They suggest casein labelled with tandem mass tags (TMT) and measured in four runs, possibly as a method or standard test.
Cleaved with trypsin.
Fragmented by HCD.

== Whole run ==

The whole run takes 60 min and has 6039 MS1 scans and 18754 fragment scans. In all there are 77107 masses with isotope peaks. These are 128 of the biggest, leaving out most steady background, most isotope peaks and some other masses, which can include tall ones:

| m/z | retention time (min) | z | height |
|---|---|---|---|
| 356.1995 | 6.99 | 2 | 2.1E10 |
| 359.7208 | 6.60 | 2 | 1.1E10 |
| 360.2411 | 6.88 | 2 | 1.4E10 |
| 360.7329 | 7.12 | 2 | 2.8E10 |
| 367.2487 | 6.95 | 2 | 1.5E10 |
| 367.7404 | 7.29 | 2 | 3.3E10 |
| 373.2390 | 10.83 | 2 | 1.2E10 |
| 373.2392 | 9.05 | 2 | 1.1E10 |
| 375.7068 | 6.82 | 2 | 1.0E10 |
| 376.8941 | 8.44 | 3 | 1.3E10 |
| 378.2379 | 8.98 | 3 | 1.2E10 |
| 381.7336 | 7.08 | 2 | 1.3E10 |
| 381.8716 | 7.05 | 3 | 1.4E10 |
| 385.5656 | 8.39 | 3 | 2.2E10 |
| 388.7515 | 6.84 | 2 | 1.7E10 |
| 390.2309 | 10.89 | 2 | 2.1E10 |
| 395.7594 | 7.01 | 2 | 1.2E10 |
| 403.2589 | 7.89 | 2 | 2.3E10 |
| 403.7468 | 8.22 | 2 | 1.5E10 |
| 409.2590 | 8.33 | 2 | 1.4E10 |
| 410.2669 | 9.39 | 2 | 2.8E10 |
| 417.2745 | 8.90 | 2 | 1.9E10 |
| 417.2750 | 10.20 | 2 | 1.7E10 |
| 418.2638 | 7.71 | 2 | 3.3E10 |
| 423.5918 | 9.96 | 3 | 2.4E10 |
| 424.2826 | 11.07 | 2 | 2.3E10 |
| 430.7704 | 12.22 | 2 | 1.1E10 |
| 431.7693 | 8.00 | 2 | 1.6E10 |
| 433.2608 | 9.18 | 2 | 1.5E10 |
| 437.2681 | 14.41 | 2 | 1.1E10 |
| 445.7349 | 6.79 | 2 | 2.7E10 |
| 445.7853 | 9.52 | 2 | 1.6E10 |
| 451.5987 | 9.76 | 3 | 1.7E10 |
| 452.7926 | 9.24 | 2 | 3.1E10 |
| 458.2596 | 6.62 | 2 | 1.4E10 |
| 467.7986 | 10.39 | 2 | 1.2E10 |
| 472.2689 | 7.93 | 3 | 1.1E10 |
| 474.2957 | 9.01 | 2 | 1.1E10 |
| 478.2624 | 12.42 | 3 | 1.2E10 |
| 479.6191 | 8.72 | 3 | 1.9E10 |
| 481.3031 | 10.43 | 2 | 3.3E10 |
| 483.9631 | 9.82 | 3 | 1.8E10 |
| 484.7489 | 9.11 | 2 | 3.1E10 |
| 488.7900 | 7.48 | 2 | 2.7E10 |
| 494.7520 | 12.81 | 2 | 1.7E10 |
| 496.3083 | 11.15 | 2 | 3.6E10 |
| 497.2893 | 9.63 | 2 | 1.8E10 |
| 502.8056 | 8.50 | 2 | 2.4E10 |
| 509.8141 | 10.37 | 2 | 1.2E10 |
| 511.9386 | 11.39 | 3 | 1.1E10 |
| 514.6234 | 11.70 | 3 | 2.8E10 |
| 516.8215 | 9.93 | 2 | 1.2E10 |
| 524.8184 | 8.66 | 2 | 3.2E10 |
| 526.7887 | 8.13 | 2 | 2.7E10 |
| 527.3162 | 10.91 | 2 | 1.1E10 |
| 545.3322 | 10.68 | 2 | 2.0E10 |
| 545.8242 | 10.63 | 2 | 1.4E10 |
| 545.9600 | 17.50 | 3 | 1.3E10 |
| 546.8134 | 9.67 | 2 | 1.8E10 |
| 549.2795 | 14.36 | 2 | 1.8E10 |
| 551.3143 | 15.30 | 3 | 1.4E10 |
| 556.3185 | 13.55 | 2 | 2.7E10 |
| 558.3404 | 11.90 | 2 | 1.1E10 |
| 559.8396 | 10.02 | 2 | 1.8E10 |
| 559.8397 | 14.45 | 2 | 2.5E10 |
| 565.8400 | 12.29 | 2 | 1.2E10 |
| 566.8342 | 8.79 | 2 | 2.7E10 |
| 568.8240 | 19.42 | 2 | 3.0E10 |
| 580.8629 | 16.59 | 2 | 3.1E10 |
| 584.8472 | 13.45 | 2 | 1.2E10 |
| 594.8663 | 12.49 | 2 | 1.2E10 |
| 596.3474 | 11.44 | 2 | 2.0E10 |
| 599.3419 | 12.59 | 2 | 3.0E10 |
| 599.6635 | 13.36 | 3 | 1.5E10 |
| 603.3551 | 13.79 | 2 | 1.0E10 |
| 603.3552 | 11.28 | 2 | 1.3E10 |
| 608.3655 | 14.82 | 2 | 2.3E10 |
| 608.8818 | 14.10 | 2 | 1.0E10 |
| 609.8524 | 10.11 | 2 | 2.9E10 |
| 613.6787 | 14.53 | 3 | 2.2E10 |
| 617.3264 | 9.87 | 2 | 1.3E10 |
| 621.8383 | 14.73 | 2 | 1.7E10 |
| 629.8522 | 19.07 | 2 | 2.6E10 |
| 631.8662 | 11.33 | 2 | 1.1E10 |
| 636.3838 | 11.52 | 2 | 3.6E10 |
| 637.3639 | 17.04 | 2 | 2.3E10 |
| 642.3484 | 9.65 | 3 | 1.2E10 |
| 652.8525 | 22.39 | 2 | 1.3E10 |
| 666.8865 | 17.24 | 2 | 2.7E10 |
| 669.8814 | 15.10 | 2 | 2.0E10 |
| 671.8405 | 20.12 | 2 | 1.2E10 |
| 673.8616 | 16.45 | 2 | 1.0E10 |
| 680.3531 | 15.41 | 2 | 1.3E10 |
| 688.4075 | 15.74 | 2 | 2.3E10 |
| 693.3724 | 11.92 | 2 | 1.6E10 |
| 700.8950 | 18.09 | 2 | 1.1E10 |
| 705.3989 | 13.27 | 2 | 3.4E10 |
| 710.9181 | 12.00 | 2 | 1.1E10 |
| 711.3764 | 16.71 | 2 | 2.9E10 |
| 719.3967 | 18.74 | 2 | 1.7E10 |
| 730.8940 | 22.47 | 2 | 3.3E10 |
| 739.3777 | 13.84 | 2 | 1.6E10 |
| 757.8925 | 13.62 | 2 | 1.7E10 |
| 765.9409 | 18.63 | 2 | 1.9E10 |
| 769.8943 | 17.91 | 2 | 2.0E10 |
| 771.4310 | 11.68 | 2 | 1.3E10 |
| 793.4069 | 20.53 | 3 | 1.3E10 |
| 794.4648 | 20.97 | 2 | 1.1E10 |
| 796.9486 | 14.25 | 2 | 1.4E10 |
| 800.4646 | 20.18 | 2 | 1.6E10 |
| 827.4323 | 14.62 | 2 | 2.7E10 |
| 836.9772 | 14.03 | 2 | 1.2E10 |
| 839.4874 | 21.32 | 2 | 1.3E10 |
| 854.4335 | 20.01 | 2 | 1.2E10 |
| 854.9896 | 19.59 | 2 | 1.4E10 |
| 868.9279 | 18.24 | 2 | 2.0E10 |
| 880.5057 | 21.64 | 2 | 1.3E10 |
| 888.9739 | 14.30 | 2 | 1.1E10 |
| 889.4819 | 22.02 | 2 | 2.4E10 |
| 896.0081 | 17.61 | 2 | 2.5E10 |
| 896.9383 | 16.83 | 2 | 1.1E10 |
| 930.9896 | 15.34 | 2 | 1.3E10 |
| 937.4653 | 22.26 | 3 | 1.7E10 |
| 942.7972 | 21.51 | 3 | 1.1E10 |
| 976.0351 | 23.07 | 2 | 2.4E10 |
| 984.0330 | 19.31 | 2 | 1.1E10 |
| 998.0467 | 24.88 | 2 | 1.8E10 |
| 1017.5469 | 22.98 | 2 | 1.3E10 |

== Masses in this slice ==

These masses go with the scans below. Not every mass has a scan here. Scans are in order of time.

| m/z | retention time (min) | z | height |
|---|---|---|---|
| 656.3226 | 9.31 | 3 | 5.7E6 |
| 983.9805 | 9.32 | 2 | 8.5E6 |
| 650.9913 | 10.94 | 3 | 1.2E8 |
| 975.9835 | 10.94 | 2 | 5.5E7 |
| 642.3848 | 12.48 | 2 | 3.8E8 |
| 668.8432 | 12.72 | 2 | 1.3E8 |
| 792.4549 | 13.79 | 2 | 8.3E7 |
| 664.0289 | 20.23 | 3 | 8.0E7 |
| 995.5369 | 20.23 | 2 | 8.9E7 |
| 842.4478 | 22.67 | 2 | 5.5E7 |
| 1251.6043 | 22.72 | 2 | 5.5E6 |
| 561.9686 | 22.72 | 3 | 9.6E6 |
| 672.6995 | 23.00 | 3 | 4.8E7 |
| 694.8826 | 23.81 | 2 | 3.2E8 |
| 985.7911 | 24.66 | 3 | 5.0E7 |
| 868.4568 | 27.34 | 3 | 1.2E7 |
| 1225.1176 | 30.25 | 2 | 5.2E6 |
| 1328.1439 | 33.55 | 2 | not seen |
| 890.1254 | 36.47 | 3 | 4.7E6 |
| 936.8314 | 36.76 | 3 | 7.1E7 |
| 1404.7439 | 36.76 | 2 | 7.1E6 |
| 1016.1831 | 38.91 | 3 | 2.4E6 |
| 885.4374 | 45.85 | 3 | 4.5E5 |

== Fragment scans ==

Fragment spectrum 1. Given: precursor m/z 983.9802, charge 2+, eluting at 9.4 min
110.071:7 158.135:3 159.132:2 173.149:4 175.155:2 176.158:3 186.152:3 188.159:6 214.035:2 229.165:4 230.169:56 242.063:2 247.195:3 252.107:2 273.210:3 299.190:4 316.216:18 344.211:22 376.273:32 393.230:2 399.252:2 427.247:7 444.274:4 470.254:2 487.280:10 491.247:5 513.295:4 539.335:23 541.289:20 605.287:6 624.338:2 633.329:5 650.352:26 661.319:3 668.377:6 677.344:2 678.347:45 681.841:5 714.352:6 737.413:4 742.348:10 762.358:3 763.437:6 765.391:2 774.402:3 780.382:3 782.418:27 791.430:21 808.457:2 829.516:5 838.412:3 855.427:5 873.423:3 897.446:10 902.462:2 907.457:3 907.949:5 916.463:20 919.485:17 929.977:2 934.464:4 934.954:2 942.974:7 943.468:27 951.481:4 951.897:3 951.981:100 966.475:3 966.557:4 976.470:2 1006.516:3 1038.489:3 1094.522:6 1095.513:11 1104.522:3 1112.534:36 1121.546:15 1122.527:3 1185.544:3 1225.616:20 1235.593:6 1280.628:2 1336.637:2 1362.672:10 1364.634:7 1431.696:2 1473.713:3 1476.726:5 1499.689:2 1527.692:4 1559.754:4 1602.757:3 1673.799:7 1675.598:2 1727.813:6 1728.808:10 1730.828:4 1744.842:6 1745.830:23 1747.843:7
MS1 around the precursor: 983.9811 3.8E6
Proposed peptide: (+229.16)-NM(+15.99)NHIQSDNEYK(+229.16)
Match confidence: 99%
Peak assignments:
p-64^2 951.981
intact tag 230.169
b4-64 678.347
y7 1112.534
y1 376.273
y4 782.418
y2 539.335
b1 344.211
b5-64 791.430
b3-64 541.289
y8 1225.616
a1 316.216
b6-64 919.485
b8-64 1121.546
y7-17 1095.513
y9 1362.672
b4 742.348
y5 897.446
b10-64 1364.634
b2-64 427.247
immonium H 110.071
b9-64 1235.593
a4 714.352
y3 668.377
b3 605.287
y7-18 1094.522
b5 855.427
y10 1476.726
b2 491.247
y9^2 681.841
y11-64 1559.754
b11-64 1527.692
b7-64 1006.516
b8 1185.544
y4-17 765.391

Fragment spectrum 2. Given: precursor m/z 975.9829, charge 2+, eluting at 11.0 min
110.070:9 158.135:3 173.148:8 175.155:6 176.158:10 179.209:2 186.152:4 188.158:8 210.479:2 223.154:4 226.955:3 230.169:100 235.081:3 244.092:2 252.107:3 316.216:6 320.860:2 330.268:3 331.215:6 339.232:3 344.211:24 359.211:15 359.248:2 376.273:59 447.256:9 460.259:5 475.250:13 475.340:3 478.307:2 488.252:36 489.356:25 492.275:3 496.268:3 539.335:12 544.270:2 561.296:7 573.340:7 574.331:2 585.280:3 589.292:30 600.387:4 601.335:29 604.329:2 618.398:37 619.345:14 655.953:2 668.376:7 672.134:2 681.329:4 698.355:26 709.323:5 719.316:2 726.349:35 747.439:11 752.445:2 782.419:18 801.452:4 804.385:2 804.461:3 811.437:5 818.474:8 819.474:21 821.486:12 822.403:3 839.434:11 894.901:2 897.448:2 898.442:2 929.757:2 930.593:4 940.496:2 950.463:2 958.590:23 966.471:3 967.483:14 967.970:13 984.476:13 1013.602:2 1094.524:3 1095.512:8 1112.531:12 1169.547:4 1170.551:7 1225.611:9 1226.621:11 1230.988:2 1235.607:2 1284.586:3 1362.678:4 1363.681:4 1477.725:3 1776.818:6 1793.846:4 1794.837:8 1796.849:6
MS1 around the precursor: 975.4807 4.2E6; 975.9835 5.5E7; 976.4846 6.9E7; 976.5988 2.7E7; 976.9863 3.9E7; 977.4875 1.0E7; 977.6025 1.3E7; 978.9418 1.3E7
Relative to scan 1, the neutral mass is about 15.99 Da lighter. Shared peaks include scan 1's y1, y2, y3, y4, y5, y7, y8 and y9. Moved by the same mass: that scan's b2 to 475.250, b3 to 589.292, b4 to 726.349, b5 to 839.434, b8 to 1169.547.
Proposed peptide: (+229.16)-NMNHIQSDNEYK(+229.16)
Match confidence: 99%
Peak assignments:
intact tag 230.169
y1 376.273
b4 726.349
b3 589.292
a4 698.355
b1 344.211
y4 782.419
b6 967.483
y6 984.476
b2 475.250
y7 1112.531
y2 539.335
b5 839.434
y8 M+1 1226.621
y8 1225.611
a2 447.256
immonium H 110.070
y7-17 1095.512
y3 668.376
a3 561.296
a1 316.216
b4-17 709.323
a5 811.437
b8 1169.547
y9 M+1 1363.681
y9 1362.678
y6-18 966.471
b8^2 585.280
b5-17 822.403
y7-18 1094.524
b6-17 950.463
y1-17 359.248
y5 897.448
y11^2 804.385

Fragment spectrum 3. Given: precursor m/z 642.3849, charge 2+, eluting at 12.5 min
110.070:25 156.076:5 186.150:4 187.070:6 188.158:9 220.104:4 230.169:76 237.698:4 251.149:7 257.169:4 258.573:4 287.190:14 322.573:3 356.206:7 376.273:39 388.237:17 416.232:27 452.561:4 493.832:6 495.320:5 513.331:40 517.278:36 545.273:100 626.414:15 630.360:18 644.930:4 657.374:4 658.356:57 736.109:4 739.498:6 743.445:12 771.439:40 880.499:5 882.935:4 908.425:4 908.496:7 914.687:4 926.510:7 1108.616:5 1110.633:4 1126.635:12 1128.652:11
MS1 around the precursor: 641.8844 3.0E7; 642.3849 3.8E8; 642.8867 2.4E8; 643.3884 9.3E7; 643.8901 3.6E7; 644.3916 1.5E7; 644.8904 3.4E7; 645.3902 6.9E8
Proposed peptide: (+229.16)-GEEIIHK(+229.16)
Match confidence: 50%
Not ruled out: (+229.16)-GEEILHK(+229.16) 50%
Peak assignments for the first candidate:
b3 545.273
intact tag 230.169
b4 658.356
y2 513.331
b5 771.439
y1 376.273
a3 517.278
b2 416.232
immonium H 110.070
a4 630.360
a2 388.237
y3 626.414
b1 287.190
a5 743.445
internal IH 251.149
b6 908.496
y4 739.498
a6 880.499
y2-18 495.320

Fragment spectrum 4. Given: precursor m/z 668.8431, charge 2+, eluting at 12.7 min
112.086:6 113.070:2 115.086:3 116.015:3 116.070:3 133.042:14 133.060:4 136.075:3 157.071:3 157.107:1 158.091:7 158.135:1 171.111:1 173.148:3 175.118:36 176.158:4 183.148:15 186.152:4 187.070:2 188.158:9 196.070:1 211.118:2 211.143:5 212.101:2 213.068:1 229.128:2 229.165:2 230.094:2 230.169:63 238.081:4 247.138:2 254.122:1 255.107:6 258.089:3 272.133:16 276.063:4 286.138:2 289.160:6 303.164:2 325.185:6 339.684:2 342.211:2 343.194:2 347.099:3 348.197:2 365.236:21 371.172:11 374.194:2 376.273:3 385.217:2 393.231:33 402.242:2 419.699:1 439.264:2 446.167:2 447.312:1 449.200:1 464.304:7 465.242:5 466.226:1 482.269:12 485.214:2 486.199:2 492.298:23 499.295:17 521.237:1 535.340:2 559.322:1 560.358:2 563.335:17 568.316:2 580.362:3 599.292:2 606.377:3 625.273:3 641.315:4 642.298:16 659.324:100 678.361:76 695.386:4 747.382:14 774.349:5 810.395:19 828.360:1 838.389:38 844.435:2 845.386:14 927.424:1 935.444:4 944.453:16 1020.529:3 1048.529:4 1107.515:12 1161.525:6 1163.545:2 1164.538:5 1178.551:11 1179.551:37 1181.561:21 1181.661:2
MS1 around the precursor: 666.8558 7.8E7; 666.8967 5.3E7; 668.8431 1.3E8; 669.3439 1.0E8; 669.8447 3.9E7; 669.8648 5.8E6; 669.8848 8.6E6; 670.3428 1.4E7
Proposed peptide: (+229.16)-YVADC(+57.02)PINR
Match confidence: 99%
Peak assignments:
y5 659.324
b4 678.361
intact tag 230.169
b5 838.389
y1 175.118
b1 393.231
b2 492.298
a1 365.236
a5 810.395
b3 563.335
y4 499.295
y5-17 642.298
y2-17 272.133
y8 944.453
internal PI-28 183.148
immonium C(cam) 133.042
y7 845.386
y4-17 482.269
internal C(+57.02)PI 371.172
y1-17 158.091
a2 464.304
immonium R-17 112.086
internal PIN 325.185
y2 289.160
y6 774.349
internal PI 211.143
internal DC(+57.02) 276.063
b7 1048.529
b6 935.444
internal ADC(+57.02) 347.099
internal C(+57.02)P 258.089
immonium Y 136.075
a7 1020.529
y3 402.242
internal C(+57.02)P-28 230.094
internal AD 187.070
internal VAD 286.138
internal DC(+57.02)PI 486.199
internal C(+57.02)PIN 485.214
internal VADC(+57.02) 446.167
a3 535.340
y3-17 385.217
y8-17 927.424
y7-17 828.360
y1-18 157.107
internal VA 171.111

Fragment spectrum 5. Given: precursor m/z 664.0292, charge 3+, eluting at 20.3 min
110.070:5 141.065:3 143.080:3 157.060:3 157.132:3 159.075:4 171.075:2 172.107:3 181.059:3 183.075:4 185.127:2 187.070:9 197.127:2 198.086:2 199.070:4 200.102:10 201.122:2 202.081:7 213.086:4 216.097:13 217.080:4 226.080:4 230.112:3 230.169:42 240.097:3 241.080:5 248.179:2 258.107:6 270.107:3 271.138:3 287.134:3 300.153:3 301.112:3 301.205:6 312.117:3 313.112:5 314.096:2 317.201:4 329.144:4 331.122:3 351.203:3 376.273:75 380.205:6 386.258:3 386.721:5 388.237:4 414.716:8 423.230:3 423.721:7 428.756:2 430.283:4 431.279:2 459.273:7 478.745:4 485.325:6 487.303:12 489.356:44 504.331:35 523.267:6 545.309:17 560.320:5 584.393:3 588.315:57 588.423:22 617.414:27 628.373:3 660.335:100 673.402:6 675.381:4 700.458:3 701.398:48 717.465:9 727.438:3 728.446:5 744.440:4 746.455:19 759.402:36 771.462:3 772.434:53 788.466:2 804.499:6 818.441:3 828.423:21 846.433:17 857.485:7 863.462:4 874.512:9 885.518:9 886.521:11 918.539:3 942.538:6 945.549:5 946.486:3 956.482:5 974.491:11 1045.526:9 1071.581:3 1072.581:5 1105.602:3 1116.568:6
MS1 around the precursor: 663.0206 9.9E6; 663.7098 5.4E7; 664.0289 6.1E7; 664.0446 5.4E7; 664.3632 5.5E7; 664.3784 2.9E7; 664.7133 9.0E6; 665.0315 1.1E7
Proposed peptide: (+229.16)-SLDDVSQAAQELQK(+229.16)
Match confidence: 99%
Peak assignments:
b4 660.335
y1 376.273
intact tag 230.169
b5 759.402
y2 504.331
y3 617.414
b6-18 828.423
y4 746.455
b6 846.433
b3 545.309
internal SQ 216.097
y2-17 487.303
b7 974.491
internal QA 200.102
y5 874.512
b8 1045.526
y5-17 857.485
internal QE 258.107
b9 1116.568
b7-18 956.482
y4-18 728.446
y6 945.549
internal AQE 329.144
b2 430.283
b1 317.201
internal AA 143.080
internal QE-18 240.097
internal SQA 287.134
a6 818.441
internal QA-28 172.107
internal QE-28 230.112
internal QAA 271.138
internal SQ-18 198.086
y5-18^2 428.756

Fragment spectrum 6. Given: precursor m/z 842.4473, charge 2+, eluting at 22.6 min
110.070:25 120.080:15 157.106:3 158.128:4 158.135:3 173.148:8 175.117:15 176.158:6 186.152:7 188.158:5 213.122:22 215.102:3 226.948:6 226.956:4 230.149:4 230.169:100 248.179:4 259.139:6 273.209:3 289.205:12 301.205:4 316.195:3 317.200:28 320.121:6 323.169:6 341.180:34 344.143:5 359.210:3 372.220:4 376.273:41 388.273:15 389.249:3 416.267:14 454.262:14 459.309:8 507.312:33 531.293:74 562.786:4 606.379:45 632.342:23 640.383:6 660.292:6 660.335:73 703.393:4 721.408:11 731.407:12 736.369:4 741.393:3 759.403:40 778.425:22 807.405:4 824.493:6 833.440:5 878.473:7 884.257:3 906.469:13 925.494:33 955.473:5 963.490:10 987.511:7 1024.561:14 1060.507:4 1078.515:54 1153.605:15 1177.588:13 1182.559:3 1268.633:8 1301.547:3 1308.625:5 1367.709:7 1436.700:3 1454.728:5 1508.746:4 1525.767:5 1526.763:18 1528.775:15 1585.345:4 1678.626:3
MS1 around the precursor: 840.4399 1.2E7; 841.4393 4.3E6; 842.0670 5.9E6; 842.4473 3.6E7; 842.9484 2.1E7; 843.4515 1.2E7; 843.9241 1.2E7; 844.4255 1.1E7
Proposed peptide: (+229.16)-SVDEVFGDVMK(+229.16)
Match confidence: 99%
Peak assignments:
intact tag 230.169
b3 531.293
b4 660.335
b8 1078.515
y3 606.379
y1 376.273
b5 759.403
y6 925.494
y2 507.312
b1 317.200
a4 632.342
y5 778.425
a2 388.273
y8 1153.605
immonium F 120.080
y7 1024.561
b2 416.267
b6 906.469
b9 1177.588
a1 289.205
a5 731.407
y4 721.408
b7 963.490
y9 1268.633
a6 878.473
y10 1367.709
internal FGD 320.121
internal VDE 344.143
b10 1308.625
p-18^2 833.440
y4-18 703.393
b8-18 1060.507
b5-18 741.393
internal VD 215.102

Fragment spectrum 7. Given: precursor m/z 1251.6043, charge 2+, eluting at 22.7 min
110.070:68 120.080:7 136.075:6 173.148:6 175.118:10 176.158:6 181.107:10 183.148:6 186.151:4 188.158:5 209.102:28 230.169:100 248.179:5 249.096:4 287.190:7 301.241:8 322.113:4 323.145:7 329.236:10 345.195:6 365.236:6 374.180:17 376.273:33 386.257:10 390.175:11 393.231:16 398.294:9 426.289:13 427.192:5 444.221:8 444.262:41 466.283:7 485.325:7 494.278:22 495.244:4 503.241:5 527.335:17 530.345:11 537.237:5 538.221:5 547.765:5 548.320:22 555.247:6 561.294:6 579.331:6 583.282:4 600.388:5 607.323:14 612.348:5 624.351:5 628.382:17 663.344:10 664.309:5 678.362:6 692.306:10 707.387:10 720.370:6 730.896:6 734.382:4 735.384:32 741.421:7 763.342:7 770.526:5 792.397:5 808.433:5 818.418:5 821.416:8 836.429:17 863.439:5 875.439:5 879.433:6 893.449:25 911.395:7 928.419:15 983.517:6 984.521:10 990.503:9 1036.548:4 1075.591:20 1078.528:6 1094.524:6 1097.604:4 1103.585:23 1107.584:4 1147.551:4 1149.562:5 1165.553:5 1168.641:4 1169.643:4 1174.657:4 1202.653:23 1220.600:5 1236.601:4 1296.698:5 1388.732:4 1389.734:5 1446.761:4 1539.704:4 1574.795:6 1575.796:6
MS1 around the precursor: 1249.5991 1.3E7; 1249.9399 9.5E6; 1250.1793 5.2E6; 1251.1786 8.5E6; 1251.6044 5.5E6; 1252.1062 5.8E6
Proposed peptide: (+229.16)-VDYQTGPIVWGEPGTNGQHAF
Match confidence: 99%
Peak assignments:
intact tag 230.169
immonium H 110.070
b2 444.262
b4 735.384
b6 893.449
b8 1103.585
b9 1202.653
a8 1075.591
y3 374.180
b5 836.429
y9 928.419
b3 607.323
a4 707.387
b1 329.236
b7 990.503
a1 301.241
immonium F 120.080
y9-17 911.395
internal GQH 323.145
internal PGTNGQ 555.247
a3 579.331
b12 M+1 1575.796
immonium Y 136.075
b12 1574.795
b10 M+1 1389.734
a5 808.433
b5-18 818.418
b6-18 875.439
internal PGTNG 427.192
a9 1174.657
b10 1388.732

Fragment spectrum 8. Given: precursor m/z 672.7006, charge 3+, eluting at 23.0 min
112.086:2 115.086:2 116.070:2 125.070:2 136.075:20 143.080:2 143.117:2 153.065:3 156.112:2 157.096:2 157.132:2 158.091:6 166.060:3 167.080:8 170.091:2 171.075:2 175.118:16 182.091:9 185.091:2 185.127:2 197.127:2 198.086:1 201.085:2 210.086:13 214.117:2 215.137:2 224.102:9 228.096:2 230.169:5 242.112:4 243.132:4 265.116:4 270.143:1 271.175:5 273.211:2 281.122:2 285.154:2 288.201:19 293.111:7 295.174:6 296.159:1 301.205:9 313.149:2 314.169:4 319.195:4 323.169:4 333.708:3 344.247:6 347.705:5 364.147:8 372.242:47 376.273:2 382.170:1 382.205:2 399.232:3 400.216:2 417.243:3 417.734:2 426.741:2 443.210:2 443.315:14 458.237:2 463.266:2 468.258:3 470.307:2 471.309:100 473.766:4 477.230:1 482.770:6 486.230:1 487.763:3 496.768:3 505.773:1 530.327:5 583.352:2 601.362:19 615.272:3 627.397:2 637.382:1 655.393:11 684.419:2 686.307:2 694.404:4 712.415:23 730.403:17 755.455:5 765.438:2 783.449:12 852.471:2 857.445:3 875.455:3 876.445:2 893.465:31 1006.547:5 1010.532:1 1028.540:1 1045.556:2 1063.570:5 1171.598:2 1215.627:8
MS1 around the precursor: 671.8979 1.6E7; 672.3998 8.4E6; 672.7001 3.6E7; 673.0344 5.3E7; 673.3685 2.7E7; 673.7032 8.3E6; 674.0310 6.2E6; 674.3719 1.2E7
Proposed peptide: unassigned

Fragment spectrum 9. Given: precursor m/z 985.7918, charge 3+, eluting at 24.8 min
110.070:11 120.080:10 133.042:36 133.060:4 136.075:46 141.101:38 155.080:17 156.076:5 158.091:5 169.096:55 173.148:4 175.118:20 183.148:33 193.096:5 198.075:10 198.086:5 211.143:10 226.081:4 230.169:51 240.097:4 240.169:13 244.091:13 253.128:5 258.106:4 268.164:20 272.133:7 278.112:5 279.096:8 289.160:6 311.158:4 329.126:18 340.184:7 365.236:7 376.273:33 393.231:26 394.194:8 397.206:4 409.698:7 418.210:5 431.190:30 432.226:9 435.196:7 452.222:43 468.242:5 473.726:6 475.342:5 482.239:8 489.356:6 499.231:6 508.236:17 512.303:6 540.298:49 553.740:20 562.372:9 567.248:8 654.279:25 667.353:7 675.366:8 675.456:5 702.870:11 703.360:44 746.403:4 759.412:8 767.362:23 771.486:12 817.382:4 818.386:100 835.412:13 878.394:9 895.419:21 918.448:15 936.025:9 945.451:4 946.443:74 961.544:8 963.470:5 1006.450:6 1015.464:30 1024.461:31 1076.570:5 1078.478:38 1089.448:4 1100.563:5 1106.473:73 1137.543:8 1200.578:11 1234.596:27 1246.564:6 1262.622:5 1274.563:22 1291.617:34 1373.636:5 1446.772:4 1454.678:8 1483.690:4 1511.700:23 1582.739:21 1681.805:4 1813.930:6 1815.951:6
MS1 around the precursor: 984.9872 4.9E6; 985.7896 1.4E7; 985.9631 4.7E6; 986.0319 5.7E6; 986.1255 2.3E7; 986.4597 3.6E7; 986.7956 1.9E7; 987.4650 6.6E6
Proposed peptide: (+229.16)-YFYDQC(+57.02)PAVAGYGPIEQLSDYNR
Match confidence: 99%
Peak assignments:
b4 818.386
b5 946.443
b6 1106.473
internal PA 169.096
intact tag 230.169
b2 540.298
immonium Y 136.075
b3 703.360
y3 452.222
internal PA-28 141.101
a6 1078.478
immonium C(cam) 133.042
y11 1291.617
internal PI-28 183.148
y8 1024.461
y10 1234.596
b1 393.231
y5 654.279
y13 1511.700
y6 767.362
b8 1274.563
y14 1582.739
y7 895.419
internal PAV 268.164
y1 175.118
internal C(+57.02)PA 329.126
internal GP 155.080
a5 918.448
internal DQ 244.091
internal PI 211.143
immonium F 120.080
y7-17 878.394
y9 1137.543
internal YD 279.096
y12 1454.678
y4 567.248
a3 675.366
y2-17 272.133
a1 365.236
y3-17 435.196
internal PIE 340.184
y2 289.160
a2 512.303
a8 1246.564
y8-18 1006.450
y1-17 158.091
internal YN 278.112
b9 1373.636
internal PIEQ 468.242
b6-17 1089.448
internal EQ-18 240.097
internal EQ 258.106
y15 1681.805
internal GPIE 397.206

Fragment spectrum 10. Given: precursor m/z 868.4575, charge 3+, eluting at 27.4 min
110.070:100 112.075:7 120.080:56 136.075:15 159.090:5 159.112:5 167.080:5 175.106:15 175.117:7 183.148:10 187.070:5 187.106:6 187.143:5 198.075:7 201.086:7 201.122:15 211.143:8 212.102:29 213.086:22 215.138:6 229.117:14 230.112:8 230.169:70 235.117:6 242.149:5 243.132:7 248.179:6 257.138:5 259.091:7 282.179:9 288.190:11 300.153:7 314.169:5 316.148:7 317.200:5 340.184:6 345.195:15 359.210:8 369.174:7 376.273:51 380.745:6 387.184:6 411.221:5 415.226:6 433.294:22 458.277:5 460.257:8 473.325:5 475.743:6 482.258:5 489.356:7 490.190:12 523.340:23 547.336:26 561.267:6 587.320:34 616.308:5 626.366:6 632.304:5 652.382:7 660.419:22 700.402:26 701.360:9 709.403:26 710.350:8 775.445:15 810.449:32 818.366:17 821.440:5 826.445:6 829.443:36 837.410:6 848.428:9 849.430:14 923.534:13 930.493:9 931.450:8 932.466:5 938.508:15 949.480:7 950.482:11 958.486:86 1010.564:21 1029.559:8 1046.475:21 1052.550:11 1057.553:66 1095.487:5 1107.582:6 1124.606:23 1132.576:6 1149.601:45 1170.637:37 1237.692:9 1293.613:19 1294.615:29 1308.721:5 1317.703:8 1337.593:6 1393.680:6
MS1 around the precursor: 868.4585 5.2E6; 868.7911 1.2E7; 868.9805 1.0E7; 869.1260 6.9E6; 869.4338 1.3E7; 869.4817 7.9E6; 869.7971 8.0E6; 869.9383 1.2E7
Proposed peptide: (+229.16)-DLEIEEVLFHPNYDINGK(+229.16)
Match confidence: 99%
Peak assignments:
immonium H 110.070
b6 958.486
intact tag 230.169
b7 1057.553
immonium F 120.080
y1 376.273
y8 1149.601
b8 1170.637
b5 829.443
b3 587.320
internal PN 212.102
y3 547.336
b4 700.402
y2 433.294
y4 660.419
immonium Y 136.075
y6 938.508
internal EV-28 201.122
y5 775.445
b1 345.195
internal EV 229.117
internal PNYD 490.190
y7 1052.550
a6 930.493
a7 1029.559
b9 1317.703
internal LE 243.132
internal EE 259.091
y8-17 1132.576
internal LE-28 215.138
internal HP 235.117
a1 317.200
b2 458.277

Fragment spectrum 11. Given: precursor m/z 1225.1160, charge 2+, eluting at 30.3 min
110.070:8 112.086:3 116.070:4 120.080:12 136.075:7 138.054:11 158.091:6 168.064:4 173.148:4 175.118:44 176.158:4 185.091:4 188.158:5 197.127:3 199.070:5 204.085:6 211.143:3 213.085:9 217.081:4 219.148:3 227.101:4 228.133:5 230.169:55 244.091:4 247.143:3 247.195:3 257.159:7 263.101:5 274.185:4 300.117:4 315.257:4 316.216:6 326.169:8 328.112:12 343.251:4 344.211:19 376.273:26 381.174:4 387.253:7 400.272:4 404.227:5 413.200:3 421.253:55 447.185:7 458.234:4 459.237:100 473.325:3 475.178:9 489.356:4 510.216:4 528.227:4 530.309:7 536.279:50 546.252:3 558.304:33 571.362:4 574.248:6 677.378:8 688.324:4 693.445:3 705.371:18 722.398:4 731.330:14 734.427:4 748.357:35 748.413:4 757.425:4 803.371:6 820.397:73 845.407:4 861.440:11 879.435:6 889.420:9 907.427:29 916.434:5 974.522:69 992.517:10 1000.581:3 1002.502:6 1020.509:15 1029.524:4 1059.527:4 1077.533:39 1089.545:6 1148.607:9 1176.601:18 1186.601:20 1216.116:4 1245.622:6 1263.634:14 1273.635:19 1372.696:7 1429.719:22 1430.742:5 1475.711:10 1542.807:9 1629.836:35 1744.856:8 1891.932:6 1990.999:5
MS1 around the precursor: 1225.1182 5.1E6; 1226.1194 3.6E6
Proposed peptide: (+229.16)-NDVFDSLGVSPDLLPDDFVR
Match confidence: 99%
Peak assignments:
b2 459.237
b5 820.397
y8 974.522
y3 421.253
intact tag 230.169
y4 536.279
y1 175.118
b8 1077.533
y15 1629.836
y6 748.357
b3 558.304
b6 907.427
y13 1429.719
y10 1186.601
y11 1273.635
b1 344.211
b9 1176.601
b4 705.371
b7 1020.509
y6-17 731.330
b10 1263.634
internal PDD 328.112
immonium F 120.080
y7 861.440
a7 992.517
b12 1475.711
b6-18 889.420
a9 1148.607
y14 1542.807
internal PDDF 475.178
internal PD 213.085
internal PDL 326.169
a4 677.378
y16 1744.856
a3 530.309
y12 1372.696
y2-17 257.159
y9 1089.545
b7-18 1002.502
y17 1891.932
internal PDDFV 574.248
a6 879.435
b10-18 1245.622
a1 316.216
b5-17 803.371
y1-17 158.091
y3-17 404.227
y18 1990.999
internal FD 263.101
internal SPD 300.117
p-18^2 1216.116
y2 274.185
internal SP 185.091
b8-18 1059.527
internal VF-28 219.148
immonium R-17 112.086
internal SPDL 413.200
internal VF 247.143
internal LP 211.143

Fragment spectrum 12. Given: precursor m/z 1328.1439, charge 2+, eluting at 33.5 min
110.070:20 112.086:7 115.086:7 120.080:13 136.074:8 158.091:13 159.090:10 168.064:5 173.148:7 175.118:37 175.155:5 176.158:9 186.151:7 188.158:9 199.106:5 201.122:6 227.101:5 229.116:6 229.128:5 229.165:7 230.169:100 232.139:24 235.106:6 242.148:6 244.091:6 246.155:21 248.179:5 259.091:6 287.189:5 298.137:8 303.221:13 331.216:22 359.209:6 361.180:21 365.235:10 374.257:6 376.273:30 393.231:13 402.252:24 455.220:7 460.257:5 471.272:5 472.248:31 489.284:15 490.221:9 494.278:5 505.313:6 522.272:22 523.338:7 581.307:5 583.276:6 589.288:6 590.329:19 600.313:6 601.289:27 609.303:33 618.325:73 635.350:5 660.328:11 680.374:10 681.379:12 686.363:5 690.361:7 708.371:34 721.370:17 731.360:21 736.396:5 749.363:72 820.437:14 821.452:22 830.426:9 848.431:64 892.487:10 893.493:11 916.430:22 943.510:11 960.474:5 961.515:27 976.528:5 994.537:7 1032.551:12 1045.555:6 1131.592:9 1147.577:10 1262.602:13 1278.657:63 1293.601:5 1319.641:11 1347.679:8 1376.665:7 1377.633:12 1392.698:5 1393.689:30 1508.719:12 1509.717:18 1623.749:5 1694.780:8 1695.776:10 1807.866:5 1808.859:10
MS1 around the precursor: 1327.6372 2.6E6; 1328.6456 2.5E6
Proposed peptide: (+229.16)-TASEMVLADDN(+0.98)FSTIVAAVEEGR
Match confidence: 99%
Peak assignments:
intact tag 230.169
b4 618.325
b5 749.363
b6 848.431
y12 1278.657
y1 175.118
y13 1393.689
b7 961.515
b2 402.252
y2 232.139
b1 331.216
y3 361.180
y7 731.360
a4 590.329
y14 M+1 1509.717
a5 721.370
b3 489.284
a6 820.437
b10 1262.602
y1-17 158.091
immonium F 120.080
a1 303.221
b8 1032.551
b11 1377.633
y14 1508.719
p-17^2 1319.641
y6 660.328
y9 943.510
y17 M+1 1808.859
y16 M+1 1695.776
b9 1147.577
y8 830.426
y11 1131.592
y4 490.221
y16 1694.780
immonium R-17 112.086
y13-17 1376.665
y5 589.288
a2 374.257
internal VE-28 201.122
internal VE 229.116
internal VAA 242.148
b4-18 600.313
internal EE 259.091
internal FS 235.106
y17 1807.866
y15 1623.749
b3-18 471.272

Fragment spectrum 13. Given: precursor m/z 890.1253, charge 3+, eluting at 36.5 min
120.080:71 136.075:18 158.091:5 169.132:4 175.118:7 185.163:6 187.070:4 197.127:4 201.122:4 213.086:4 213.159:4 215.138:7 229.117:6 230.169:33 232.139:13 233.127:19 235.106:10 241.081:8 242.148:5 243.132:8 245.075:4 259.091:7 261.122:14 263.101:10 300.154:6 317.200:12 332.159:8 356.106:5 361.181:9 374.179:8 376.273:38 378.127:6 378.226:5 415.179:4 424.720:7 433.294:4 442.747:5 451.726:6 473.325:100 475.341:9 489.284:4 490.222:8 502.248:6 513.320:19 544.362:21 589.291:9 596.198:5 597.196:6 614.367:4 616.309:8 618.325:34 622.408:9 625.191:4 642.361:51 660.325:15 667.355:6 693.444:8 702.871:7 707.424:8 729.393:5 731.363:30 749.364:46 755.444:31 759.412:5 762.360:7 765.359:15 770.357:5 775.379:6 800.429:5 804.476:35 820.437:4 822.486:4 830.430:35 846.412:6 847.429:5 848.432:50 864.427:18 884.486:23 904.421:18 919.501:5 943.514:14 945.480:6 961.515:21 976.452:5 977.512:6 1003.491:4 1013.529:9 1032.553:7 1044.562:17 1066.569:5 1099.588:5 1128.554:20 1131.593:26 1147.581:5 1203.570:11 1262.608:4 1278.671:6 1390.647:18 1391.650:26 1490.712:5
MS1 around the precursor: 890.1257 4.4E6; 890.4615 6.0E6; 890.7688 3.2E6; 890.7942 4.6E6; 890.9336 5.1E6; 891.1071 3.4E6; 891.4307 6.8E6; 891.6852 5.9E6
Proposed peptide: (+229.16)-SPVELEEDFDVIFDPYAPK(+229.16)
Match confidence: 99%
Peak assignments:
y2 473.325
immonium F 120.080
b4 642.361
y1 376.273
y5 804.476
intact tag 230.169
b5 755.444
b10 M+1 1391.650
b6 884.486
y3 544.362
b8 1128.554
b3 513.320
immonium Y 136.075
b10 1390.647
b1 317.200
b7 1013.529
y4 707.424
internal PYA 332.159
internal DFD 378.127
y6 919.501
y7 1066.569
a4 614.367
Likely co-fragmented peptide: (+229.16)-TASEM(+15.99)VLADDNFSTIVAAVEEGR, charge 3, m/z 890.77; its peaks: y1 175.118, y2 232.139, y3 361.181, b3 489.284, y4 490.222, y5 589.291, b4 618.325, y6 660.325, y7 731.363, b5 765.359, y8 830.430, b6 864.427, y9 943.514, b7 977.512, y10 1044.562, y11 1131.593

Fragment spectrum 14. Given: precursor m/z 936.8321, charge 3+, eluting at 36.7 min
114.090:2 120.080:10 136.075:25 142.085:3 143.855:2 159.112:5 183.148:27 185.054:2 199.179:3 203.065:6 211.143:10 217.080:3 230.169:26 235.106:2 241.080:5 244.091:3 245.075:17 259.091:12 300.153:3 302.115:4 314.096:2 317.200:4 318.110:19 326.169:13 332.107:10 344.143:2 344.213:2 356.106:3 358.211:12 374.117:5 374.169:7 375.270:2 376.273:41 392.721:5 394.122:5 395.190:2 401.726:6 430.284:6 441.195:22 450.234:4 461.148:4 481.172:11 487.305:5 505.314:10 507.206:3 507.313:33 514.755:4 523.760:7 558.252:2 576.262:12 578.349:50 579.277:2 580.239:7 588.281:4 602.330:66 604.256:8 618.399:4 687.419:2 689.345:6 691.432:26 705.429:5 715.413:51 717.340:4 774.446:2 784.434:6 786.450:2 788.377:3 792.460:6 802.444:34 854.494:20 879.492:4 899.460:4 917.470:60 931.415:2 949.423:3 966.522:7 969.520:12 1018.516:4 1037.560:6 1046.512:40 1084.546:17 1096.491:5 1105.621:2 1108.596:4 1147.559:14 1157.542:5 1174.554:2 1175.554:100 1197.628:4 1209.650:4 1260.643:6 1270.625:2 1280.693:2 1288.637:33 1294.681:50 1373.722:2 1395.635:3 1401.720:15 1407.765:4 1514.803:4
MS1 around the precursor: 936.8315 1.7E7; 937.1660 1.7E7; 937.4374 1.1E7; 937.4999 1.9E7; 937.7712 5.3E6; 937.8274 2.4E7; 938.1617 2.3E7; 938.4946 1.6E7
Proposed peptide: (+229.16)-SLGDISDEELLLPIDDYLAMK(+229.16)
Match confidence: 99%
Peak assignments:
b9 1175.554
b4 602.330
b7 917.470
b5 715.413
y9 1294.681
y3 578.349
y1 376.273
b8 1046.512
b6 802.444
b10 1288.637
y2 507.313
internal LP-28 183.148
y4 691.432
intact tag 230.169
immonium Y 136.075
internal PIDD 441.195
y5 854.494
y7 1084.546
internal DE 245.075
b11 1401.720
a9 1147.559
internal PID 326.169
internal EE 259.091
y6 969.520
internal SDE 332.107
internal LP 211.143
internal PIDDY 604.256
internal SD 203.065
b6-18 784.434
a10 1260.643
b2 430.284
internal EE-18 241.080
b3 487.305
internal DEE 374.117
internal DDY 394.122
b9-18 1157.542
b1 317.200
a8 1018.516
y10 1407.765
b7-18 899.460
internal SDEE 461.148
b12 1514.803
y8 1197.628
internal PIDDYL 717.340
internal DEE-18 356.106
internal IDDY 507.206
internal DE-28 217.080
b10-18 1270.625
internal SDE-18 314.096
internal SD-18 185.054
internal IDD 344.143
a11 1373.722
a6 774.446
a5 687.419

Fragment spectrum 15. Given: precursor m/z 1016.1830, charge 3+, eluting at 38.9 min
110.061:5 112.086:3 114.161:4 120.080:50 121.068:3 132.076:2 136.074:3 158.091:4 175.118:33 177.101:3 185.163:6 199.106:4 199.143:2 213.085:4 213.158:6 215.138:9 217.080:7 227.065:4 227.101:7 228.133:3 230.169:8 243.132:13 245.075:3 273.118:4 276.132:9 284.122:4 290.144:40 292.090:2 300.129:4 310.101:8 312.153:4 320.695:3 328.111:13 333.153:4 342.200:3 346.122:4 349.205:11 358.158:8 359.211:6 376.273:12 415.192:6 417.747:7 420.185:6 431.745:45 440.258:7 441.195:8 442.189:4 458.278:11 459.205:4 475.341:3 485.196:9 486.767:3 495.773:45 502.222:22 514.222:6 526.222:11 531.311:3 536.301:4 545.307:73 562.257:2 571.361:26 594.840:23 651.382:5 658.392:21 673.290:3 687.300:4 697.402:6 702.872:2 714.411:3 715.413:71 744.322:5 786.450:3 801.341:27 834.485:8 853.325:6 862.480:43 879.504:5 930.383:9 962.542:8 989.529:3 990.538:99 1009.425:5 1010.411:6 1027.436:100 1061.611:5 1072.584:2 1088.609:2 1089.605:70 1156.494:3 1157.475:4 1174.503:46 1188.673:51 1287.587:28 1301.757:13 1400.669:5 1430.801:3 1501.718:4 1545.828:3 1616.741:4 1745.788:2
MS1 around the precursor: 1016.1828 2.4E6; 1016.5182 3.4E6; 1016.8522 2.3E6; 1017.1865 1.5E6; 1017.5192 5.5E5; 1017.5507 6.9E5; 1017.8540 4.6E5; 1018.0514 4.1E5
Proposed peptide: (+229.16)-EVLSGFQVVLEDTLLFPEGGGQPDDR
Match confidence: 99%
Peak assignments:
y10 1027.436
b7 990.538
b5 715.413
b8 1089.605
b9 1188.673
immonium F 120.080
y11 1174.503
b6 862.480
y2 290.144
y1 175.118
y12 1287.587
y8 801.341
b3 571.361
y4 502.222
b4 658.392
internal PDD 328.111
internal LE 243.132
b10 1301.757
internal PEGGGQ 526.222
b2 458.278
y4-17 485.196
y9 930.383
internal FQ 276.132
internal TL 215.138
intact tag 230.169
a6 834.485
a7 962.542
internal LED 358.158
internal DT 217.080
internal PE 227.101
internal VL 213.158
b1 359.211
b5-18 697.402
y10^2 514.222
y10-17 1010.411
internal SGFQ 420.185
internal VL-28 185.163
y7 744.322
y10-18 1009.425
y13 1400.669
a8 1061.611
internal ED-18 227.065
internal GFQ 333.153
internal LEDT 459.205
internal PE-28 199.106
internal PD 213.085
y15 1616.741
y2-17 273.118
y6 687.300
internal PEG 284.122
internal EDT 346.122
internal GGGQ 300.129
y1-17 158.091
y14 1501.718
y11-17 1157.475
internal ED 245.075
internal VLE 342.200
y11-18 1156.494
immonium R-17 112.086
b11 1430.801
internal QV 228.133
b12 1545.828
y16 1745.788
b8-17 1072.584
internal VV 199.143

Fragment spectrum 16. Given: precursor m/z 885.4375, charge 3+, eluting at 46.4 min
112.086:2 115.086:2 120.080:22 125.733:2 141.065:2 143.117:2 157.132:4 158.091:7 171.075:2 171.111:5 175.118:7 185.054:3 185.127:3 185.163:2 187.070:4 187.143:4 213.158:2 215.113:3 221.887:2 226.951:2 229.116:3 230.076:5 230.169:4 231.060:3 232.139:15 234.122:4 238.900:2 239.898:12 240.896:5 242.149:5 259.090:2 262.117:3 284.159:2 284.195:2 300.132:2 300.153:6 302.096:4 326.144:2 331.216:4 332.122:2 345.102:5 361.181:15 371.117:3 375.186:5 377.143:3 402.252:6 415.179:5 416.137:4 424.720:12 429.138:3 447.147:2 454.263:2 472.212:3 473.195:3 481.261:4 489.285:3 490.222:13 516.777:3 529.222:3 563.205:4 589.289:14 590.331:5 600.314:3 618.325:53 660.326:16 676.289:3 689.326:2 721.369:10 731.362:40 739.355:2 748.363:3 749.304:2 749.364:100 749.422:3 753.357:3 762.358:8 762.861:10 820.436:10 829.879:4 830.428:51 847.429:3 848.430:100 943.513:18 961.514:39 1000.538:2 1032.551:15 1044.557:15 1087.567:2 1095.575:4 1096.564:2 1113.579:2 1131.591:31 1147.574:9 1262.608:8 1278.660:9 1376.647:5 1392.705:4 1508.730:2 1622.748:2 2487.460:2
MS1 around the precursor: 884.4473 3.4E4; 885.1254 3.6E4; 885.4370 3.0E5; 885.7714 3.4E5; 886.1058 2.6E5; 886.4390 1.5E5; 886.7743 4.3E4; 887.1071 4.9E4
Compared with scan 12, the neutral mass is about 0.98 Da lighter. Shared peaks include that scan's y4, y5, y6, y7, y8, y9, y11 and y12. Moved by the same mass: scan 12's b11 to 1376.647, y13 to 1392.705, y15 to 1622.748.
Proposed peptide: (+229.16)-TASEMVLADDNFSTIVAAVEEGR
Match confidence: 99%
Peak assignments:
b6 848.430
b5 749.364
b4 618.325
y8 830.428
y7 731.362
b7 961.514
y11 1131.591
immonium F 120.080
y9 943.513
y6 660.326
y10 1044.557
b8 1032.551
y3 361.181
y2 232.139
y5 589.289
y4 490.222
a6 820.436
a5 721.369
b9 1147.574
y12 1278.660
b10 1262.608
y1 175.118
y1-17 158.091
b2 402.252
internal LAD 300.153
internal VAA 242.149
internal DDN 345.102
b11 1376.647
internal DN 230.076
internal VA 171.111
internal LADD 415.179
a4 590.331
internal ADD 302.096
internal LA-28 157.132
intact tag 230.169
b1 331.216
internal ADDN 416.137
internal NF-28 234.122
y13 1392.705
internal AD 187.070
b4-18 600.314
internal LA 185.127
internal NF 262.117
y2-17 215.113
y4-18 472.212
internal DNF 377.143
y4-17 473.195
b3 489.285
internal DD 231.060
internal VE 229.116
immonium R-17 112.086
internal VA-28 143.117
y15 1622.748
internal VLA 284.195
internal EE 259.090
internal VL 213.158
internal VL-28 185.163
y11-18 1113.579

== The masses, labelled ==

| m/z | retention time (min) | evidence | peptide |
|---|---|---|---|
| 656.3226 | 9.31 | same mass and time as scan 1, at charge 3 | (+229.16)-NM(+15.99)NHIQSDNEYK(+229.16) |
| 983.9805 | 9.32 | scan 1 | (+229.16)-NM(+15.99)NHIQSDNEYK(+229.16) |
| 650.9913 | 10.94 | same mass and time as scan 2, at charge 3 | (+229.16)-NMNHIQSDNEYK(+229.16) |
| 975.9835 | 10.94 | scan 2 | (+229.16)-NMNHIQSDNEYK(+229.16) |
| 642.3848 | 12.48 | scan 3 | (+229.16)-GEEIIHK(+229.16) (I or L uncertain) |
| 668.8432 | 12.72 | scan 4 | (+229.16)-YVADC(+57.02)PINR |
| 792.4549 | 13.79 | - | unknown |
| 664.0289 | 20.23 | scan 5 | (+229.16)-SLDDVSQAAQELQK(+229.16) |
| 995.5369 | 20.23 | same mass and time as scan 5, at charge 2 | (+229.16)-SLDDVSQAAQELQK(+229.16) |
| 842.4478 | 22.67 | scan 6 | (+229.16)-SVDEVFGDVMK(+229.16) |
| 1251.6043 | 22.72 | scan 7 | (+229.16)-VDYQTGPIVWGEPGTNGQHAF |
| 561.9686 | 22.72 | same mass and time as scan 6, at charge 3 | (+229.16)-SVDEVFGDVMK(+229.16) |
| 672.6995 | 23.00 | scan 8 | unknown |
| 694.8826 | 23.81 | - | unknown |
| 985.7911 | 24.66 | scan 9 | (+229.16)-YFYDQC(+57.02)PAVAGYGPIEQLSDYNR |
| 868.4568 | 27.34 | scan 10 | (+229.16)-DLEIEEVLFHPNYDINGK(+229.16) |
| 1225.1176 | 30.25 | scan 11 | (+229.16)-NDVFDSLGVSPDLLPDDFVR |
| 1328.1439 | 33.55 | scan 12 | (+229.16)-TASEMVLADDN(+0.98)FSTIVAAVEEGR |
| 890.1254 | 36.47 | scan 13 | (+229.16)-SPVELEEDFDVIFDPYAPK(+229.16) |
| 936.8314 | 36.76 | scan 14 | (+229.16)-SLGDISDEELLLPIDDYLAMK(+229.16) |
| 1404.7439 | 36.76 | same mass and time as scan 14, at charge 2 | (+229.16)-SLGDISDEELLLPIDDYLAMK(+229.16) |
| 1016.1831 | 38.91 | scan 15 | (+229.16)-EVLSGFQVVLEDTLLFPEGGGQPDDR |
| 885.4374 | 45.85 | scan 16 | (+229.16)-TASEMVLADDNFSTIVAAVEEGR |